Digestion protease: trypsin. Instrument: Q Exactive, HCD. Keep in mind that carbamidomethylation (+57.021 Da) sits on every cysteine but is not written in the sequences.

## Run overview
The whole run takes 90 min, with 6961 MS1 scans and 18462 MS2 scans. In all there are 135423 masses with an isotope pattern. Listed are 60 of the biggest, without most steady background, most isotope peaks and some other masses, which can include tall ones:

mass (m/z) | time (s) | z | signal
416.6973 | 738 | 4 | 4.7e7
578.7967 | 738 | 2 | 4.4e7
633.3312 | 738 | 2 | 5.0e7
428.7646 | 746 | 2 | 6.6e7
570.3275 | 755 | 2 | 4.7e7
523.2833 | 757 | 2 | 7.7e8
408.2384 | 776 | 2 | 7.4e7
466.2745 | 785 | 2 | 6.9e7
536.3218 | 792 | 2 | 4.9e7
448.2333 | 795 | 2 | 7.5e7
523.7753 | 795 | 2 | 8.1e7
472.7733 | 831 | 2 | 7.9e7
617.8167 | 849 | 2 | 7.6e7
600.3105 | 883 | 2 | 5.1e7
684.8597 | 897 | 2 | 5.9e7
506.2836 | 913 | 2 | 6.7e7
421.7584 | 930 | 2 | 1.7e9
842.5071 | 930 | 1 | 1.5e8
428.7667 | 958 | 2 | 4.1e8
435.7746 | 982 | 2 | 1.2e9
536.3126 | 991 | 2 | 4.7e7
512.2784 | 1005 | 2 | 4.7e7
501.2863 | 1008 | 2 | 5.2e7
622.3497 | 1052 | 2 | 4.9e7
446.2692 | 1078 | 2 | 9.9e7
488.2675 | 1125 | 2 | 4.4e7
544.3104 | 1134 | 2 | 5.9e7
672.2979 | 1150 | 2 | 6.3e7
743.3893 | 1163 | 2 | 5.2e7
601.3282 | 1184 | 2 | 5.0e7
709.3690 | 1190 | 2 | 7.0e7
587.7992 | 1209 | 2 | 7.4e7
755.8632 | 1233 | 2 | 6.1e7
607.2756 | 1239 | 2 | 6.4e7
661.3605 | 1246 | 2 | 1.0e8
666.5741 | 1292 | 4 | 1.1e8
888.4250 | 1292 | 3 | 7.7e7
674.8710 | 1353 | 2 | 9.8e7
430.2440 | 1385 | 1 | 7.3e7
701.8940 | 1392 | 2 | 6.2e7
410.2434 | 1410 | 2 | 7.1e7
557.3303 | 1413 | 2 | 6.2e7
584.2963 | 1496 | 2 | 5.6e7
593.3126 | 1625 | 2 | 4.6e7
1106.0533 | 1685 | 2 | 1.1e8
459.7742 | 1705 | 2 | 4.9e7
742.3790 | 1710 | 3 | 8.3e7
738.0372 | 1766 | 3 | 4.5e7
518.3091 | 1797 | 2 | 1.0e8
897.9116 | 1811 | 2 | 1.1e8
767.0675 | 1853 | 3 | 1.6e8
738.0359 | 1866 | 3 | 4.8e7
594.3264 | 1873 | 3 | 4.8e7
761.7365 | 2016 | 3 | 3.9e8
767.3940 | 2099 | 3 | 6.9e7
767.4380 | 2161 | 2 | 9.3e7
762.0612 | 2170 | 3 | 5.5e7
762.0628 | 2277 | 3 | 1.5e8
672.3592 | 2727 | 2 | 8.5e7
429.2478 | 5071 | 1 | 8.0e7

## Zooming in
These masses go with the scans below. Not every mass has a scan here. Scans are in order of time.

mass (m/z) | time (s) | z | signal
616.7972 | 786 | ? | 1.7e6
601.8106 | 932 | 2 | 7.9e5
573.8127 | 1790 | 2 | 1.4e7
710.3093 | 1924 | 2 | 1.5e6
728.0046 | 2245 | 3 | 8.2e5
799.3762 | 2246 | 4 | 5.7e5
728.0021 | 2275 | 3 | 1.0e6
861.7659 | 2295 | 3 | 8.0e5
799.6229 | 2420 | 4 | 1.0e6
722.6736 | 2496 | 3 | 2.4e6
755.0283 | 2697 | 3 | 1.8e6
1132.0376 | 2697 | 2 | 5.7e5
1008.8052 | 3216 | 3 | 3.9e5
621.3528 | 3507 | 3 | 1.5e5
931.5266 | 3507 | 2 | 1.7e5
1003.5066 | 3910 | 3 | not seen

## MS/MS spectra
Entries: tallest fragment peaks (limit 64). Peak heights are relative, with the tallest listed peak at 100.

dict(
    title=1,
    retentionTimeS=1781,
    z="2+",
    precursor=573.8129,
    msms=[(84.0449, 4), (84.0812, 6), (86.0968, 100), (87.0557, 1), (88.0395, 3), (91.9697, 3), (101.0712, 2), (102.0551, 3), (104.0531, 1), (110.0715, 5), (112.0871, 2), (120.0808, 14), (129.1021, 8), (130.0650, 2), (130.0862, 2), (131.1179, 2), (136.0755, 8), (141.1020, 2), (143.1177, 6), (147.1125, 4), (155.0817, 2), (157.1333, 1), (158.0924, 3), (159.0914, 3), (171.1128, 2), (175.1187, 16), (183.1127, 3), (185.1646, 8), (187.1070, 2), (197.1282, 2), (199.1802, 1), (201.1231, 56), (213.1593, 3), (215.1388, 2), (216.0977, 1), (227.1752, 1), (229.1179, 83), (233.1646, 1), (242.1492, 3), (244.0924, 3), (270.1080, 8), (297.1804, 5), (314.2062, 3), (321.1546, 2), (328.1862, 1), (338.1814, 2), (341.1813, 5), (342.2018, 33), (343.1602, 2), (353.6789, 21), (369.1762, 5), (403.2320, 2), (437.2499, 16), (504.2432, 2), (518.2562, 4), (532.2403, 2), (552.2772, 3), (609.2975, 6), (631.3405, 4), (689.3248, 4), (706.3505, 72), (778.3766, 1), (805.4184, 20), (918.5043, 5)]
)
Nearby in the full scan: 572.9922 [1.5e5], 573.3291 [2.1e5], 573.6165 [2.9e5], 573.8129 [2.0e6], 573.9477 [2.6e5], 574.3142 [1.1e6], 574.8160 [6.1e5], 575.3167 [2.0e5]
Best candidate: DLIVPGDVYR
ID confidence: 99%
Other contenders: none in contention
Peak labels: 86.0968 [immonium L/I]; 88.0395 [a1]; 112.0871 [immonium R-17]; 136.0755 [immonium Y]; 155.0817 [int. PG]; 158.0924 [y1-17]; 175.1187 [y1]; 185.1646 [int. IV-28]; 197.1282 [int. VP]; 199.1802 [int. LI-28]; 201.1231 [a2]; 213.1593 [int. IV]; 227.1752 [int. LI]; 229.1179 [b2]; 270.1080 [int. PGD]; 314.2062 [a3]; 321.1546 [y2-17]; 338.1814 [y2]; 342.2018 [b3]; 353.6789 [y6^2]; 369.1762 [int. VPGD]; 437.2499 [y3]; 532.2403 [int. PGDVY]; 552.2772 [y4]; 609.2975 [y5]; 689.3248 [y6-17]; 706.3505 [y6]; 805.4184 [y7]; 918.5043 [y8]

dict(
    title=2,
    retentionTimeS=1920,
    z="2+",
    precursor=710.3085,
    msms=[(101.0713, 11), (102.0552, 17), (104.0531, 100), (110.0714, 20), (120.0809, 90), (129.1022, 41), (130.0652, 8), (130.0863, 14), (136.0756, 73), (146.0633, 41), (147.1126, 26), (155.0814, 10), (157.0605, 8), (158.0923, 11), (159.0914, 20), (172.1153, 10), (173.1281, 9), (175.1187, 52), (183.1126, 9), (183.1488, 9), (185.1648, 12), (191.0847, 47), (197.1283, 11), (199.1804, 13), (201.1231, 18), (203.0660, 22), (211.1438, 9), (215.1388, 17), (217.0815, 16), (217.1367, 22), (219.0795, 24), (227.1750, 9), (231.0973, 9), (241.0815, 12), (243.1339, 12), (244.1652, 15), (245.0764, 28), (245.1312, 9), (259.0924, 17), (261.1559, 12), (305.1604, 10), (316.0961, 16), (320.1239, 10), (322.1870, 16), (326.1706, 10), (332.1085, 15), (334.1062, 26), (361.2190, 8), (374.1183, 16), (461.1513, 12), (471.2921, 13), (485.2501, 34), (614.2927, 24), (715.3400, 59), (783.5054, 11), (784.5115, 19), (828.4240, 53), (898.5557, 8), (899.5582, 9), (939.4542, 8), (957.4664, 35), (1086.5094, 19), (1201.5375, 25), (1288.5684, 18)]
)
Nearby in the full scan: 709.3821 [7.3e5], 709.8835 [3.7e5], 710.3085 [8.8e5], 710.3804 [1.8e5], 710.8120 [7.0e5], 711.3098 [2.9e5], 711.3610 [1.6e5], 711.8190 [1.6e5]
Best candidate: MSDEELTEYFR
ID confidence: 99%
Other contenders: none in contention
Peak labels: 102.0552 [immonium E]; 104.0531 [immonium M]; 120.0809 [immonium F]; 136.0756 [immonium Y]; 158.0923 [y1-17]; 175.1187 [y1]; 191.0847 [a2]; 197.1283 [int. LT-18]; 203.0660 [int. SD]; 215.1388 [int. LT]; 217.0815 [int. DE-28]; 219.0795 [b2]; 231.0973 [int. TE]; 241.0815 [int. EE-18]; 243.1339 [int. EL]; 245.0764 [int. DE]; 259.0924 [int. EE]; 305.1604 [y2-17]; 316.0961 [b3-18]; 322.1870 [y2]; 332.1085 [int. SDE]; 334.1062 [b3]; 374.1183 [int. DEE]; 461.1513 [int. SDEE]; 485.2501 [y3]; 614.2927 [y4]; 715.3400 [y5]; 828.4240 [y6]; 939.4542 [y7-18]; 957.4664 [y7]; 1086.5094 [y8]; 1201.5375 [y9]; 1288.5684 [y10]

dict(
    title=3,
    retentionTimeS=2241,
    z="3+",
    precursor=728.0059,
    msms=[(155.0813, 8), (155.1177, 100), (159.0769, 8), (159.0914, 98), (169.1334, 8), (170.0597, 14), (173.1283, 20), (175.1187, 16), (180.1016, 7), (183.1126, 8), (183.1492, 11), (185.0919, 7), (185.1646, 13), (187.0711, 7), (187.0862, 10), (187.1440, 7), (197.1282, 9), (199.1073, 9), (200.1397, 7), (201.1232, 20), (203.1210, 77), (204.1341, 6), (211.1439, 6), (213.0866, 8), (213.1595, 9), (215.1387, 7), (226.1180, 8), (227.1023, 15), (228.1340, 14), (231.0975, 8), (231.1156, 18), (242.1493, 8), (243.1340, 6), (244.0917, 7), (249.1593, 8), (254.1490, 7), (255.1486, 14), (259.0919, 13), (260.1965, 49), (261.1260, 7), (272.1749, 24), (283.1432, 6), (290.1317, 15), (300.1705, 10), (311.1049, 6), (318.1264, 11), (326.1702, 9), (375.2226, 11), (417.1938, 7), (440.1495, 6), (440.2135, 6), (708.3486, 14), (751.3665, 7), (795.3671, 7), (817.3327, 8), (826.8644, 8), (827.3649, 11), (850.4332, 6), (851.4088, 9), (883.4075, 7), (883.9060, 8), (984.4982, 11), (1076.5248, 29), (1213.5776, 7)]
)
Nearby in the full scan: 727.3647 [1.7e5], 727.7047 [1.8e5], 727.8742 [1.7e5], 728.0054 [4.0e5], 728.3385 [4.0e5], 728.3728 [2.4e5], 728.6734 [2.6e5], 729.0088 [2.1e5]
Best candidate: VMWLM(ox)YEHPEVNFDDIK
ID confidence: 99%
Other contenders: none in contention
Peak labels: 159.0914 [immonium W]; 203.1210 [a2]; 231.1156 [b2]; 260.1965 [y2]; 326.1702 [int. PEV]; 375.2226 [y3]; 417.1938 [b3]; 440.1495 [int. M(ox)YE]; 440.2135 [int. PEVN]; 751.3665 [y6]; 826.8644 [y13^2]; 827.3649 [y13^2 13C]; 850.4332 [y7]; 851.4088 [y14-64^2]; 883.4075 [y14^2]; 883.9060 [y14^2 13C]; 1076.5248 [y9]; 1213.5776 [y10]

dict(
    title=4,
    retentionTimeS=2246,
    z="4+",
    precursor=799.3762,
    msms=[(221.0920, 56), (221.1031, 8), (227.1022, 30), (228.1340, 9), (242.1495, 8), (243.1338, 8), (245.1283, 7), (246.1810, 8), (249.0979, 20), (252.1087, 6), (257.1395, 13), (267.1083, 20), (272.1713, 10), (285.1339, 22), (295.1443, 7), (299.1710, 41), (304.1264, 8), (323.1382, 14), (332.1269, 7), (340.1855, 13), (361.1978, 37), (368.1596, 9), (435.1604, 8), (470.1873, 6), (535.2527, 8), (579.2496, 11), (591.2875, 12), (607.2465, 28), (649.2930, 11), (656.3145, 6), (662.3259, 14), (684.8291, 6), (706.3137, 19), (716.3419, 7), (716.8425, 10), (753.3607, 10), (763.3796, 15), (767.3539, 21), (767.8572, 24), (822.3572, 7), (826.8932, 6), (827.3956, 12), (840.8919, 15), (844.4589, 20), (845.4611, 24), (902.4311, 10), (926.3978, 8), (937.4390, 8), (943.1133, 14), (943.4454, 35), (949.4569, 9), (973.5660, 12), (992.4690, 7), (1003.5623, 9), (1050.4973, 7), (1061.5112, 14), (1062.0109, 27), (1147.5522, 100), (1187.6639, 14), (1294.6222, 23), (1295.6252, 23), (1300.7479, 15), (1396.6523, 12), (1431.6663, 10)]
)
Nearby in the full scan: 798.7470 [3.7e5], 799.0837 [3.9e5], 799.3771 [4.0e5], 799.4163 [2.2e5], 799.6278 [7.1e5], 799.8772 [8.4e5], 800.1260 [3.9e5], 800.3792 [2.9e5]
Best candidate: GYFPEENHVGYVTNGVHFPTWTATEWR
ID confidence: 99%
Other contenders: none in contention
Peak labels: 221.0920 [b2]; 361.1978 [y2]; 368.1596 [b3]; 470.1873 [int. PEEN]; 591.2875 [y4]; 607.2465 [int. PEENH]; 662.3259 [y5]; 706.3137 [int. PEENHV]; 716.3419 [y11^2]; 716.8425 [y11^2 13C]; 763.3796 [y6]; 943.1133 [y24^3]; 943.4454 [y24^3 13C]; 949.4569 [y7]; 1050.4973 [y8]; 1061.5112 [y18^2]; 1062.0109 [y18^2 13C]; 1147.5522 [y9]; 1294.6222 [y10]; 1295.6252 [y10 13C]

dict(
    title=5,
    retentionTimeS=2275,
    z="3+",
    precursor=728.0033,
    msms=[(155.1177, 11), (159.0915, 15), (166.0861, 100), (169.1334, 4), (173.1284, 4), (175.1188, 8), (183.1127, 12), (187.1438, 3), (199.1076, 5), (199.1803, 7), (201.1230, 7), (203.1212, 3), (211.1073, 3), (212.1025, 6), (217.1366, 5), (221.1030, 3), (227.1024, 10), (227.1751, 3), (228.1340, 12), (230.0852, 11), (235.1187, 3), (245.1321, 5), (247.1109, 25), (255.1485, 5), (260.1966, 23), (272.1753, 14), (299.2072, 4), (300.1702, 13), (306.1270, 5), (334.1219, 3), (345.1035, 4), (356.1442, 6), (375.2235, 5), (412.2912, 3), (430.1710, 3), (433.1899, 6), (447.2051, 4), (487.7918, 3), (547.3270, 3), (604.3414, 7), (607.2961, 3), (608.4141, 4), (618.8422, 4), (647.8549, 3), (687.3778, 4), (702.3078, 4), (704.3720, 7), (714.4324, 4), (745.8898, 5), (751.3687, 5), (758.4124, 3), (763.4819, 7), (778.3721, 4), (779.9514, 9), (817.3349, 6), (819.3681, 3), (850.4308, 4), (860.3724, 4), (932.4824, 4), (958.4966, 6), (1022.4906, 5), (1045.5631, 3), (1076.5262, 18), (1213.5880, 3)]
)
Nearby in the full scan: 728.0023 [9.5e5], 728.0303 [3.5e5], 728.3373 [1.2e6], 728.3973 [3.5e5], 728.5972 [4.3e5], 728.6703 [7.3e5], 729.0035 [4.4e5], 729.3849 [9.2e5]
Same precursor as scan 3. A modification may sit on another residue here, which would move the fragments between the two sites. Recurring here: scan 3's y2, y3, y6, y7, y9 and y10.
Best candidate: VM(ox)WLMYEHPEVNFDDIK
ID confidence: 99%
Other contenders: none in contention
Peak labels: 159.0915 [immonium W]; 183.1127 [b2-64]; 247.1109 [b2]; 260.1966 [y2]; 375.2235 [y3]; 430.1710 [int. YEH]; 433.1899 [b3]; 447.2051 [int. M(ox)WL]; 607.2961 [y10^2]; 702.3078 [int. PEVNFD]; 751.3687 [y6]; 850.4308 [y7]; 1076.5262 [y9]; 1213.5880 [y10]

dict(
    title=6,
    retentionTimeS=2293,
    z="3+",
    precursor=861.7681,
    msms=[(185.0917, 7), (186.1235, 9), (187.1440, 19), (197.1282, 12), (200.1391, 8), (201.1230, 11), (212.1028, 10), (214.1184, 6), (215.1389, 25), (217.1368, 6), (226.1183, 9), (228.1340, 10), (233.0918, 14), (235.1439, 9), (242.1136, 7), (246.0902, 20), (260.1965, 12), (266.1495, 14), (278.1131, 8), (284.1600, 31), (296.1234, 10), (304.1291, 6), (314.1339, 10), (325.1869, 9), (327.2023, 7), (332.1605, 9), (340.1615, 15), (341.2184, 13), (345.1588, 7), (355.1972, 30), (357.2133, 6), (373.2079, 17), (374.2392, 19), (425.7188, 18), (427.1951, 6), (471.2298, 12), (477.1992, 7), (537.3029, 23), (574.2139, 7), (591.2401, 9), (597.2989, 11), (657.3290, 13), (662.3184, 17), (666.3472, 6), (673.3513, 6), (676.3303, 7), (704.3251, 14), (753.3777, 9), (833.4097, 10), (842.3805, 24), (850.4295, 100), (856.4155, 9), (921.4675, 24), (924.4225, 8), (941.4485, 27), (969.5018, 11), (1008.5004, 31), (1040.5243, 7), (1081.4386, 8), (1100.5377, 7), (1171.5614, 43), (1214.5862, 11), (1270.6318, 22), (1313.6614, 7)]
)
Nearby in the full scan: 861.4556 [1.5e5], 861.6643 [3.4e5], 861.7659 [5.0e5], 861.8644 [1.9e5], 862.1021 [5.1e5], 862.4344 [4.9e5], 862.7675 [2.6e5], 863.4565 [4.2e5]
Best candidate: ITSAPGANSGIMNVVYSAPSEYNLK
ID confidence: 99%
Other contenders: none in contention
Peak labels: 185.0917 [int. PS]; 186.1235 [int. NV-28]; 187.1440 [a2]; 197.1282 [b2-18]; 200.1391 [int. NL-28]; 214.1184 [int. NV]; 215.1389 [b2]; 226.1183 [int. APG]; 228.1340 [int. NL]; 246.0902 [int. MN]; 260.1965 [y2]; 278.1131 [int. YN]; 284.1600 [b3-18]; 296.1234 [int. PSE-18]; 314.1339 [int. PSE]; 340.1615 [int. PGAN]; 345.1588 [int. MNV]; 355.1972 [b4-18]; 357.2133 [y3-17]; 373.2079 [b4]; 374.2392 [y3]; 425.7188 [y7^2]; 427.1951 [int. PGANS]; 477.1992 [int. PSEY]; 537.3029 [y4]; 591.2401 [int. PSEYN]; 666.3472 [y5]; 704.3251 [int. PSEYNL]; 753.3777 [y6]; 833.4097 [y7-17]; 850.4295 [y7]; 856.4155 [b10]; 921.4675 [y8]; 969.5018 [b11]; 1008.5004 [y9]; 1100.5377 [b12]; 1171.5614 [y10]; 1214.5862 [b13]; 1270.6318 [y11]; 1313.6614 [b14]

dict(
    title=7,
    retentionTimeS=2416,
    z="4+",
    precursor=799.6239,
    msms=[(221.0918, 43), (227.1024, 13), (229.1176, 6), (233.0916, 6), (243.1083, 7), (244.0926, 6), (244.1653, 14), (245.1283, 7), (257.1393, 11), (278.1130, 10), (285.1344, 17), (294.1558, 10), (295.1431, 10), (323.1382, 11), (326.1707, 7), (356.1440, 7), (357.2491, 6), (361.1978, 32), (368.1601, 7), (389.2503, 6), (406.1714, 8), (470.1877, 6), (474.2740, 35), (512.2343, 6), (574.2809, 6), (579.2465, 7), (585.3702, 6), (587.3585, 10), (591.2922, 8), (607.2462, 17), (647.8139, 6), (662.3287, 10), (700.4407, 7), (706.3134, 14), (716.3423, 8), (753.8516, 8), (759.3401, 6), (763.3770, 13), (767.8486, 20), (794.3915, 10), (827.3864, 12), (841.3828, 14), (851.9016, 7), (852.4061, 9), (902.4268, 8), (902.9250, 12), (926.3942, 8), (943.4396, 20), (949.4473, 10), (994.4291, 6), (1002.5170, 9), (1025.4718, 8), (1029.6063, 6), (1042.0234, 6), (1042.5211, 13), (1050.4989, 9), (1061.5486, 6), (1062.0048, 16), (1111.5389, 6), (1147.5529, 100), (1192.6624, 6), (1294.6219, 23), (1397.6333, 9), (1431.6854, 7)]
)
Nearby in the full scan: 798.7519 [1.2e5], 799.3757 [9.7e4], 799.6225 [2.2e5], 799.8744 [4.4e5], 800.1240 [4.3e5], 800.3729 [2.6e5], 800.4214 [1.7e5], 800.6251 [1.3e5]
Relative to scan 4, the neutral mass is about 0.99 Da heavier. Shared peaks include scan 4's y4, y5, y6, y7, y8, y9, y10 and y11^2. Shifted by that mass, divided by the ion's charge: that scan's y18^2 to 1062.0048, y24^3 to 943.4396.
Best candidate: GYFPEENHVGYVTN(deam)GVHFPTWTATEWR
ID confidence: 98%
Other contenders: none in contention
Peak labels: 221.0918 [b2]; 227.1024 [int. PE]; 244.0926 [int. EN]; 245.1283 [int. FP]; 257.1393 [int. HF-28]; 285.1344 [int. HF]; 294.1558 [int. HVG]; 356.1440 [int. PEE]; 361.1978 [y2]; 368.1601 [b3]; 470.1877 [int. PEEN]; 574.2809 [y9^2]; 591.2922 [y4]; 607.2462 [int. PEENH]; 647.8139 [y10^2]; 662.3287 [y5]; 706.3134 [int. PEENHV]; 716.3423 [y11^2]; 763.3770 [y6]; 794.3915 [y13^2]; 851.9016 [y14^2]; 852.4061 [y14^2 13C]; 902.4268 [y15^2]; 902.9250 [y15^2 13C]; 943.4396 [y24^3]; 949.4473 [y7]; 1050.4989 [y8]; 1062.0048 [y18^2]; 1111.5389 [y19^2]; 1147.5529 [y9]; 1294.6219 [y10]; 1431.6854 [y11]

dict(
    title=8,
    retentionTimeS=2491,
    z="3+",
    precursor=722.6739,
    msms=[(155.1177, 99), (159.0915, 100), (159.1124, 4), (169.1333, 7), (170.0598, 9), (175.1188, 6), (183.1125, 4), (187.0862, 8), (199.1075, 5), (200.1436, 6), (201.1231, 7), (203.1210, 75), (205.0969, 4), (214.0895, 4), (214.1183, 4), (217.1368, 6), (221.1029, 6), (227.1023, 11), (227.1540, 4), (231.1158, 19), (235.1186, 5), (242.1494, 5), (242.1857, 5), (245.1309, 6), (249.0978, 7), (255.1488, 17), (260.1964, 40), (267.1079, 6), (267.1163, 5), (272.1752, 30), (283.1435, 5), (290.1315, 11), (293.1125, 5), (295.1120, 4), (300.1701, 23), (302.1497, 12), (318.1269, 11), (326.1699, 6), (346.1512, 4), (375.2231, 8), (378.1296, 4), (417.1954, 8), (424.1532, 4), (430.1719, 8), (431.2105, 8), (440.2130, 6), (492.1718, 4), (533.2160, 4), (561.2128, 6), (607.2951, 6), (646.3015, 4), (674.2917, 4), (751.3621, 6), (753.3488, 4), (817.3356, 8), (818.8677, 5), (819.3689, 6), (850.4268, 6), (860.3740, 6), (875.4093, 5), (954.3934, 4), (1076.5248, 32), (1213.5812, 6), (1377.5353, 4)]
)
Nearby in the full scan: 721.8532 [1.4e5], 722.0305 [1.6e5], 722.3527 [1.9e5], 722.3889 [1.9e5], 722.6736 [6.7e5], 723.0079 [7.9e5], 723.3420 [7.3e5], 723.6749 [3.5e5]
Relative to scan 5, the neutral mass is about 15.99 Da lighter. The peaks in common include that scan's y2, y3, y6, y7, y9, y10 and y10^2. Shifted by that mass: that scan's b2 to 231.1158, b3 to 417.1954.
Best candidate: VMWLMYEHPEVNFDDIK
ID confidence: 99%
Other contenders: none in contention
Peak labels: 159.0915 [immonium W]; 199.1075 [int. PE-28]; 203.1210 [a2]; 214.1183 [int. VN]; 217.1368 [int. LM-28]; 227.1023 [int. PE]; 231.1158 [b2]; 235.1186 [int. HP]; 242.1857 [y2-18]; 245.1309 [int. LM]; 249.0978 [int. EH-18]; 260.1964 [y2]; 267.1079 [int. EH]; 267.1163 [int. MY-28]; 272.1752 [int. WL-28]; 290.1315 [int. MW-28]; 293.1125 [int. YE]; 295.1120 [int. MY]; 300.1701 [int. WL]; 318.1269 [int. MW]; 326.1699 [int. PEV]; 375.2231 [y3]; 378.1296 [int. FDD]; 417.1954 [b3]; 424.1532 [int. MYE]; 430.1719 [int. YEH]; 431.2105 [int. MWL]; 440.2130 [int. PEVN]; 492.1718 [int. NFDD]; 561.2128 [int. MYEH]; 607.2951 [y10^2]; 751.3621 [y6]; 753.3488 [y12^2]; 818.8677 [y13^2]; 819.3689 [y13^2 13C]; 850.4268 [y7]; 875.4093 [y14^2]; 1076.5248 [y9]; 1213.5812 [y10]

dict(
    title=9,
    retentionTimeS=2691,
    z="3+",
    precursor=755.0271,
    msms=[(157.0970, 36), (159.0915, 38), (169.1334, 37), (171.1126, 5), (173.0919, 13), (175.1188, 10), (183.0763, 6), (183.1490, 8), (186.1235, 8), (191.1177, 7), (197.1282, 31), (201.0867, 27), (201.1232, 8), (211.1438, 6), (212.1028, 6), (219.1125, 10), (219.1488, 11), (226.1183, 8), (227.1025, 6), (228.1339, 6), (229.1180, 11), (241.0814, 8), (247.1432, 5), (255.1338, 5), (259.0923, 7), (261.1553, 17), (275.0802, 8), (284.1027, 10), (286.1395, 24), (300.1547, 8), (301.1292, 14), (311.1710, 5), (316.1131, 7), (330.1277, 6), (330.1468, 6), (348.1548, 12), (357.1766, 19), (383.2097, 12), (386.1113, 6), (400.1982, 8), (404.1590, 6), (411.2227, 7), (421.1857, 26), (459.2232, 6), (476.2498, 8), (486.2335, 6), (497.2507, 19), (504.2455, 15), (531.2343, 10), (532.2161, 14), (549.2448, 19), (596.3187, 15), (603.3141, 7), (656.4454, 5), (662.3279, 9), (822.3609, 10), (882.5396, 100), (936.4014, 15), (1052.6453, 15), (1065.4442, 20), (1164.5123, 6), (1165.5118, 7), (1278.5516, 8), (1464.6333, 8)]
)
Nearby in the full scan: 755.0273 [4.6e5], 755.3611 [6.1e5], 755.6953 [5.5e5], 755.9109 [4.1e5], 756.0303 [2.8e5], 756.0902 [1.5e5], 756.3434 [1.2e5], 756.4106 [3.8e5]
Best candidate: GVEAFVPVWNVENCIQCNK
ID confidence: 99%
Other contenders: none in contention
Peak labels: 157.0970 [b2]; 159.0915 [immonium W]; 261.1553 [y2]; 286.1395 [b3]; 300.1547 [int. VEA]; 330.1468 [int. EAF-18]; 348.1548 [int. EAF]; 357.1766 [b4]; 383.2097 [int. PVW]; 400.1982 [int. VWN]; 404.1590 [y3-17]; 421.1857 [y3]; 476.2498 [a5]; 486.2335 [b5-18]; 497.2507 [int. PVWN]; 504.2455 [b5]; 531.2343 [y4-18]; 532.2161 [y4-17]; 549.2448 [y4]; 596.3187 [int. PVWNV]; 603.3141 [b6]; 662.3279 [y5]; 822.3609 [y6]; 936.4014 [y7]; 1065.4442 [y8]; 1164.5123 [y9]; 1165.5118 [y9 13C]; 1278.5516 [y10]; 1464.6333 [y11]

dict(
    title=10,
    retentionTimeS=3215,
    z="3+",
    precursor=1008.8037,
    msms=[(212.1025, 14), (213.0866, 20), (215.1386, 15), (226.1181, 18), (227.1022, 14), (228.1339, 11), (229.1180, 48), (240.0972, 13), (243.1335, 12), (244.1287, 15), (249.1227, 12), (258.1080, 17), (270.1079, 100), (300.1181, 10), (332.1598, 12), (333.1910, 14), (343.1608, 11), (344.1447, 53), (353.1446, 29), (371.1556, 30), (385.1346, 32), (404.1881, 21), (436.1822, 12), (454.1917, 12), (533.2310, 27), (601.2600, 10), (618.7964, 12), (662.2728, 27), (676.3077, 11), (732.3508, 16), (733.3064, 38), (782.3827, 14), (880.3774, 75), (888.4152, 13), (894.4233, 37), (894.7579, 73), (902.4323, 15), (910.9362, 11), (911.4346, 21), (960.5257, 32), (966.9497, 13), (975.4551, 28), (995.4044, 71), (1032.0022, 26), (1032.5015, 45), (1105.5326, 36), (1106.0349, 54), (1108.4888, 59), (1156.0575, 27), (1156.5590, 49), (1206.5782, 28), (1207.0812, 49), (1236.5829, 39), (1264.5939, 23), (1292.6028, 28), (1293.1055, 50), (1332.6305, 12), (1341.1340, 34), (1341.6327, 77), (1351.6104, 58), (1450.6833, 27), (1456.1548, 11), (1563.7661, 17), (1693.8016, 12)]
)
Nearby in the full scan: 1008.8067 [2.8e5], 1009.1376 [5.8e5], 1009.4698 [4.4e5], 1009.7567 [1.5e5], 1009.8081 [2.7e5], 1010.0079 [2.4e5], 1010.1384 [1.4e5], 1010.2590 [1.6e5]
Best candidate: IDDPGDTTFLEQELVDKLDFAEENDR
ID confidence: 99%
Other contenders: none in contention
Peak labels: 213.0866 [int. DP]; 215.1386 [int. LE-28]; 229.1180 [b2]; 240.0972 [int. EQ-18]; 243.1335 [int. LE]; 244.1287 [int. DK]; 249.1227 [int. TF]; 258.1080 [int. EQ]; 270.1079 [int. DPG]; 344.1447 [b3]; 371.1556 [int. PGDT]; 385.1346 [int. DDPG]; 404.1881 [y3]; 533.2310 [y4]; 618.7964 [y10^2]; 662.2728 [y5]; 676.3077 [y11^2]; 733.3064 [y6]; 782.3827 [y13^2]; 880.3774 [y7]; 894.4233 [y23^3]; 894.7579 [y23^3 13C]; 910.9362 [y15^2]; 911.4346 [y15^2 13C]; 966.9497 [y16-17^2]; 975.4551 [y16^2]; 995.4044 [y8]; 1032.0022 [y17^2]; 1032.5015 [y17^2 13C]; 1105.5326 [y18^2]; 1106.0349 [y18^2 13C]; 1108.4888 [y9]; 1156.0575 [y19^2]; 1156.5590 [y19^2 13C]; 1206.5782 [y20^2]; 1207.0812 [y20^2 13C]; 1236.5829 [y10]; 1292.6028 [y22^2]; 1293.1055 [y22^2 13C]; 1341.1340 [y23^2]; 1341.6327 [y23^2 13C]; 1351.6104 [y11]; 1450.6833 [y12]; 1456.1548 [y25^2]; 1563.7661 [y13]

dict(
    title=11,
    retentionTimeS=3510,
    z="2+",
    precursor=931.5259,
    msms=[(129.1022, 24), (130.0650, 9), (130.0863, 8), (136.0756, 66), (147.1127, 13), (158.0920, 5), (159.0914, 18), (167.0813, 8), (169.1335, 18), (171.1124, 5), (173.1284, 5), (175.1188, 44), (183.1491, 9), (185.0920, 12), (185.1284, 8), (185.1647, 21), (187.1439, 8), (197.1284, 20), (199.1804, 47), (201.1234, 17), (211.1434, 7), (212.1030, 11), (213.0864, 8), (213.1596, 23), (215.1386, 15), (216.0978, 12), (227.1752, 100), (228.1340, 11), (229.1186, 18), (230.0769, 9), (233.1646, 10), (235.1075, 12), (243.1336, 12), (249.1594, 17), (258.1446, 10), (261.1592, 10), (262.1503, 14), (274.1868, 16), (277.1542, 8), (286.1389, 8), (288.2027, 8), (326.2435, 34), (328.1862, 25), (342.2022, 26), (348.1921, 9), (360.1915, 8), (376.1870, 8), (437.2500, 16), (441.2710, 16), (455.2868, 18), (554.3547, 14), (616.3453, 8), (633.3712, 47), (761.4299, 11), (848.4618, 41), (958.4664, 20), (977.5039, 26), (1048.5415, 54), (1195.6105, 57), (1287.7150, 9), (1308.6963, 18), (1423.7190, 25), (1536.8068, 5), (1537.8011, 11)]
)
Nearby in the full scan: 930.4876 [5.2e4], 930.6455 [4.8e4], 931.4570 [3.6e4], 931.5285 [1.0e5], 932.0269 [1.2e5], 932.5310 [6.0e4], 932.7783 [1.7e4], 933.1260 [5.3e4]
Best candidate: LLVLDLFAESQPVYVR
ID confidence: 99%
Other contenders: none in contention
Peak labels: 136.0756 [immonium Y]; 158.0920 [y1-17]; 169.1335 [int. PV-28]; 175.1188 [y1]; 185.1647 [int. LV-28]; 197.1284 [int. PV]; 199.1804 [a2]; 201.1234 [int. LD-28]; 213.1596 [int. LV]; 216.0978 [int. SQ]; 227.1752 [b2]; 229.1186 [int. LD]; 233.1646 [int. LF-28]; 261.1592 [int. LF]; 274.1868 [y2]; 326.2435 [b3]; 328.1862 [int. VLD]; 342.2022 [int. LDL]; 360.1915 [int. PVY]; 376.1870 [int. DLF]; 437.2500 [y3]; 441.2710 [int. LVLD]; 554.3547 [b5]; 616.3453 [y5-17]; 633.3712 [y5]; 761.4299 [y6]; 848.4618 [y7]; 977.5039 [y8]; 1048.5415 [y9]; 1195.6105 [y10]; 1308.6963 [y11]; 1423.7190 [y12]; 1536.8068 [y13]

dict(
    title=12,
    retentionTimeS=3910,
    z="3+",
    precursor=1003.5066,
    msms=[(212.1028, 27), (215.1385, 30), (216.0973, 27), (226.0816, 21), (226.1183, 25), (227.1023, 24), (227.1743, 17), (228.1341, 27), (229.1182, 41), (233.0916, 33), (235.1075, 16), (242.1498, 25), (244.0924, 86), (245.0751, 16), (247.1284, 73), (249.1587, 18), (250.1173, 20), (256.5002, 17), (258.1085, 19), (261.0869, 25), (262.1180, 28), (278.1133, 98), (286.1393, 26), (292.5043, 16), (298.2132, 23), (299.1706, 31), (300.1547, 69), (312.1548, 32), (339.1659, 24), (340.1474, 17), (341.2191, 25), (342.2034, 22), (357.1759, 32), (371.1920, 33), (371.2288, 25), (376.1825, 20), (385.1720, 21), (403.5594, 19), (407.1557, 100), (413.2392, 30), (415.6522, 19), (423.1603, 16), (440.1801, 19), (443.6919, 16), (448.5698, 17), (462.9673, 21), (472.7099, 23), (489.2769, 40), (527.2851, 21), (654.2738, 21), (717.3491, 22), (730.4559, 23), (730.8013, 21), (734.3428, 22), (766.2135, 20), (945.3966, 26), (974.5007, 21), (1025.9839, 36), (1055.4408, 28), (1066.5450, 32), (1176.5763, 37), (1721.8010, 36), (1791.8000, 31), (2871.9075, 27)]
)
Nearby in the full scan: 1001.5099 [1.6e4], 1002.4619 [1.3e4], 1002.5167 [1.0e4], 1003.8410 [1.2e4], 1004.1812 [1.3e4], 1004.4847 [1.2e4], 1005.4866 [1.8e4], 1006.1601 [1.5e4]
Best candidate: YNELQDIIAILGMDELSDEDKLTVNR picked at isotope +1
ID confidence: 90%
Other contenders: none in contention
Peak labels: 250.1173 [a2]; 261.0869 [b2-17]; 278.1133 [b2]; 298.2132 [int. IIA]; 339.1659 [int. NEL-18]; 342.2034 [int. DII]; 357.1759 [int. NEL]; 371.1920 [int. ELQ]; 407.1557 [b3]; 413.2392 [int. DIIA]; 489.2769 [y4]; 730.4559 [y6]; 1066.5450 [y19^2]; 1176.5763 [y10]; 1721.8010 [y15]

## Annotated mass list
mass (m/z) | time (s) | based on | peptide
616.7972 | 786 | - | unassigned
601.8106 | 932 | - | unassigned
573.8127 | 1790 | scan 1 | DLIVPGDVYR
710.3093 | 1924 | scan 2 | MSDEELTEYFR
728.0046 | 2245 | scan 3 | VMWLM(ox)YEHPEVNFDDIK
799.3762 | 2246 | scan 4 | GYFPEENHVGYVTNGVHFPTWTATEWR
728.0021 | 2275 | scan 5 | VM(ox)WLMYEHPEVNFDDIK
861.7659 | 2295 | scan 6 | ITSAPGANSGIMNVVYSAPSEYNLK
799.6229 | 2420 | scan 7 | GYFPEENHVGYVTN(deam)GVHFPTWTATEWR
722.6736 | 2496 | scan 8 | VMWLMYEHPEVNFDDIK
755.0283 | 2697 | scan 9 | GVEAFVPVWNVENCIQCNK
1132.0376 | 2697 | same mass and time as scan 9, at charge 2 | GVEAFVPVWNVENCIQCNK
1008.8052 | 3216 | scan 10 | IDDPGDTTFLEQELVDKLDFAEENDR
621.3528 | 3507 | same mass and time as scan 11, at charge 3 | LLVLDLFAESQPVYVR
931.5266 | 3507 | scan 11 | LLVLDLFAESQPVYVR
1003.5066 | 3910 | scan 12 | YNELQDIIAILGMDELSDEDKLTVNR picked at isotope +1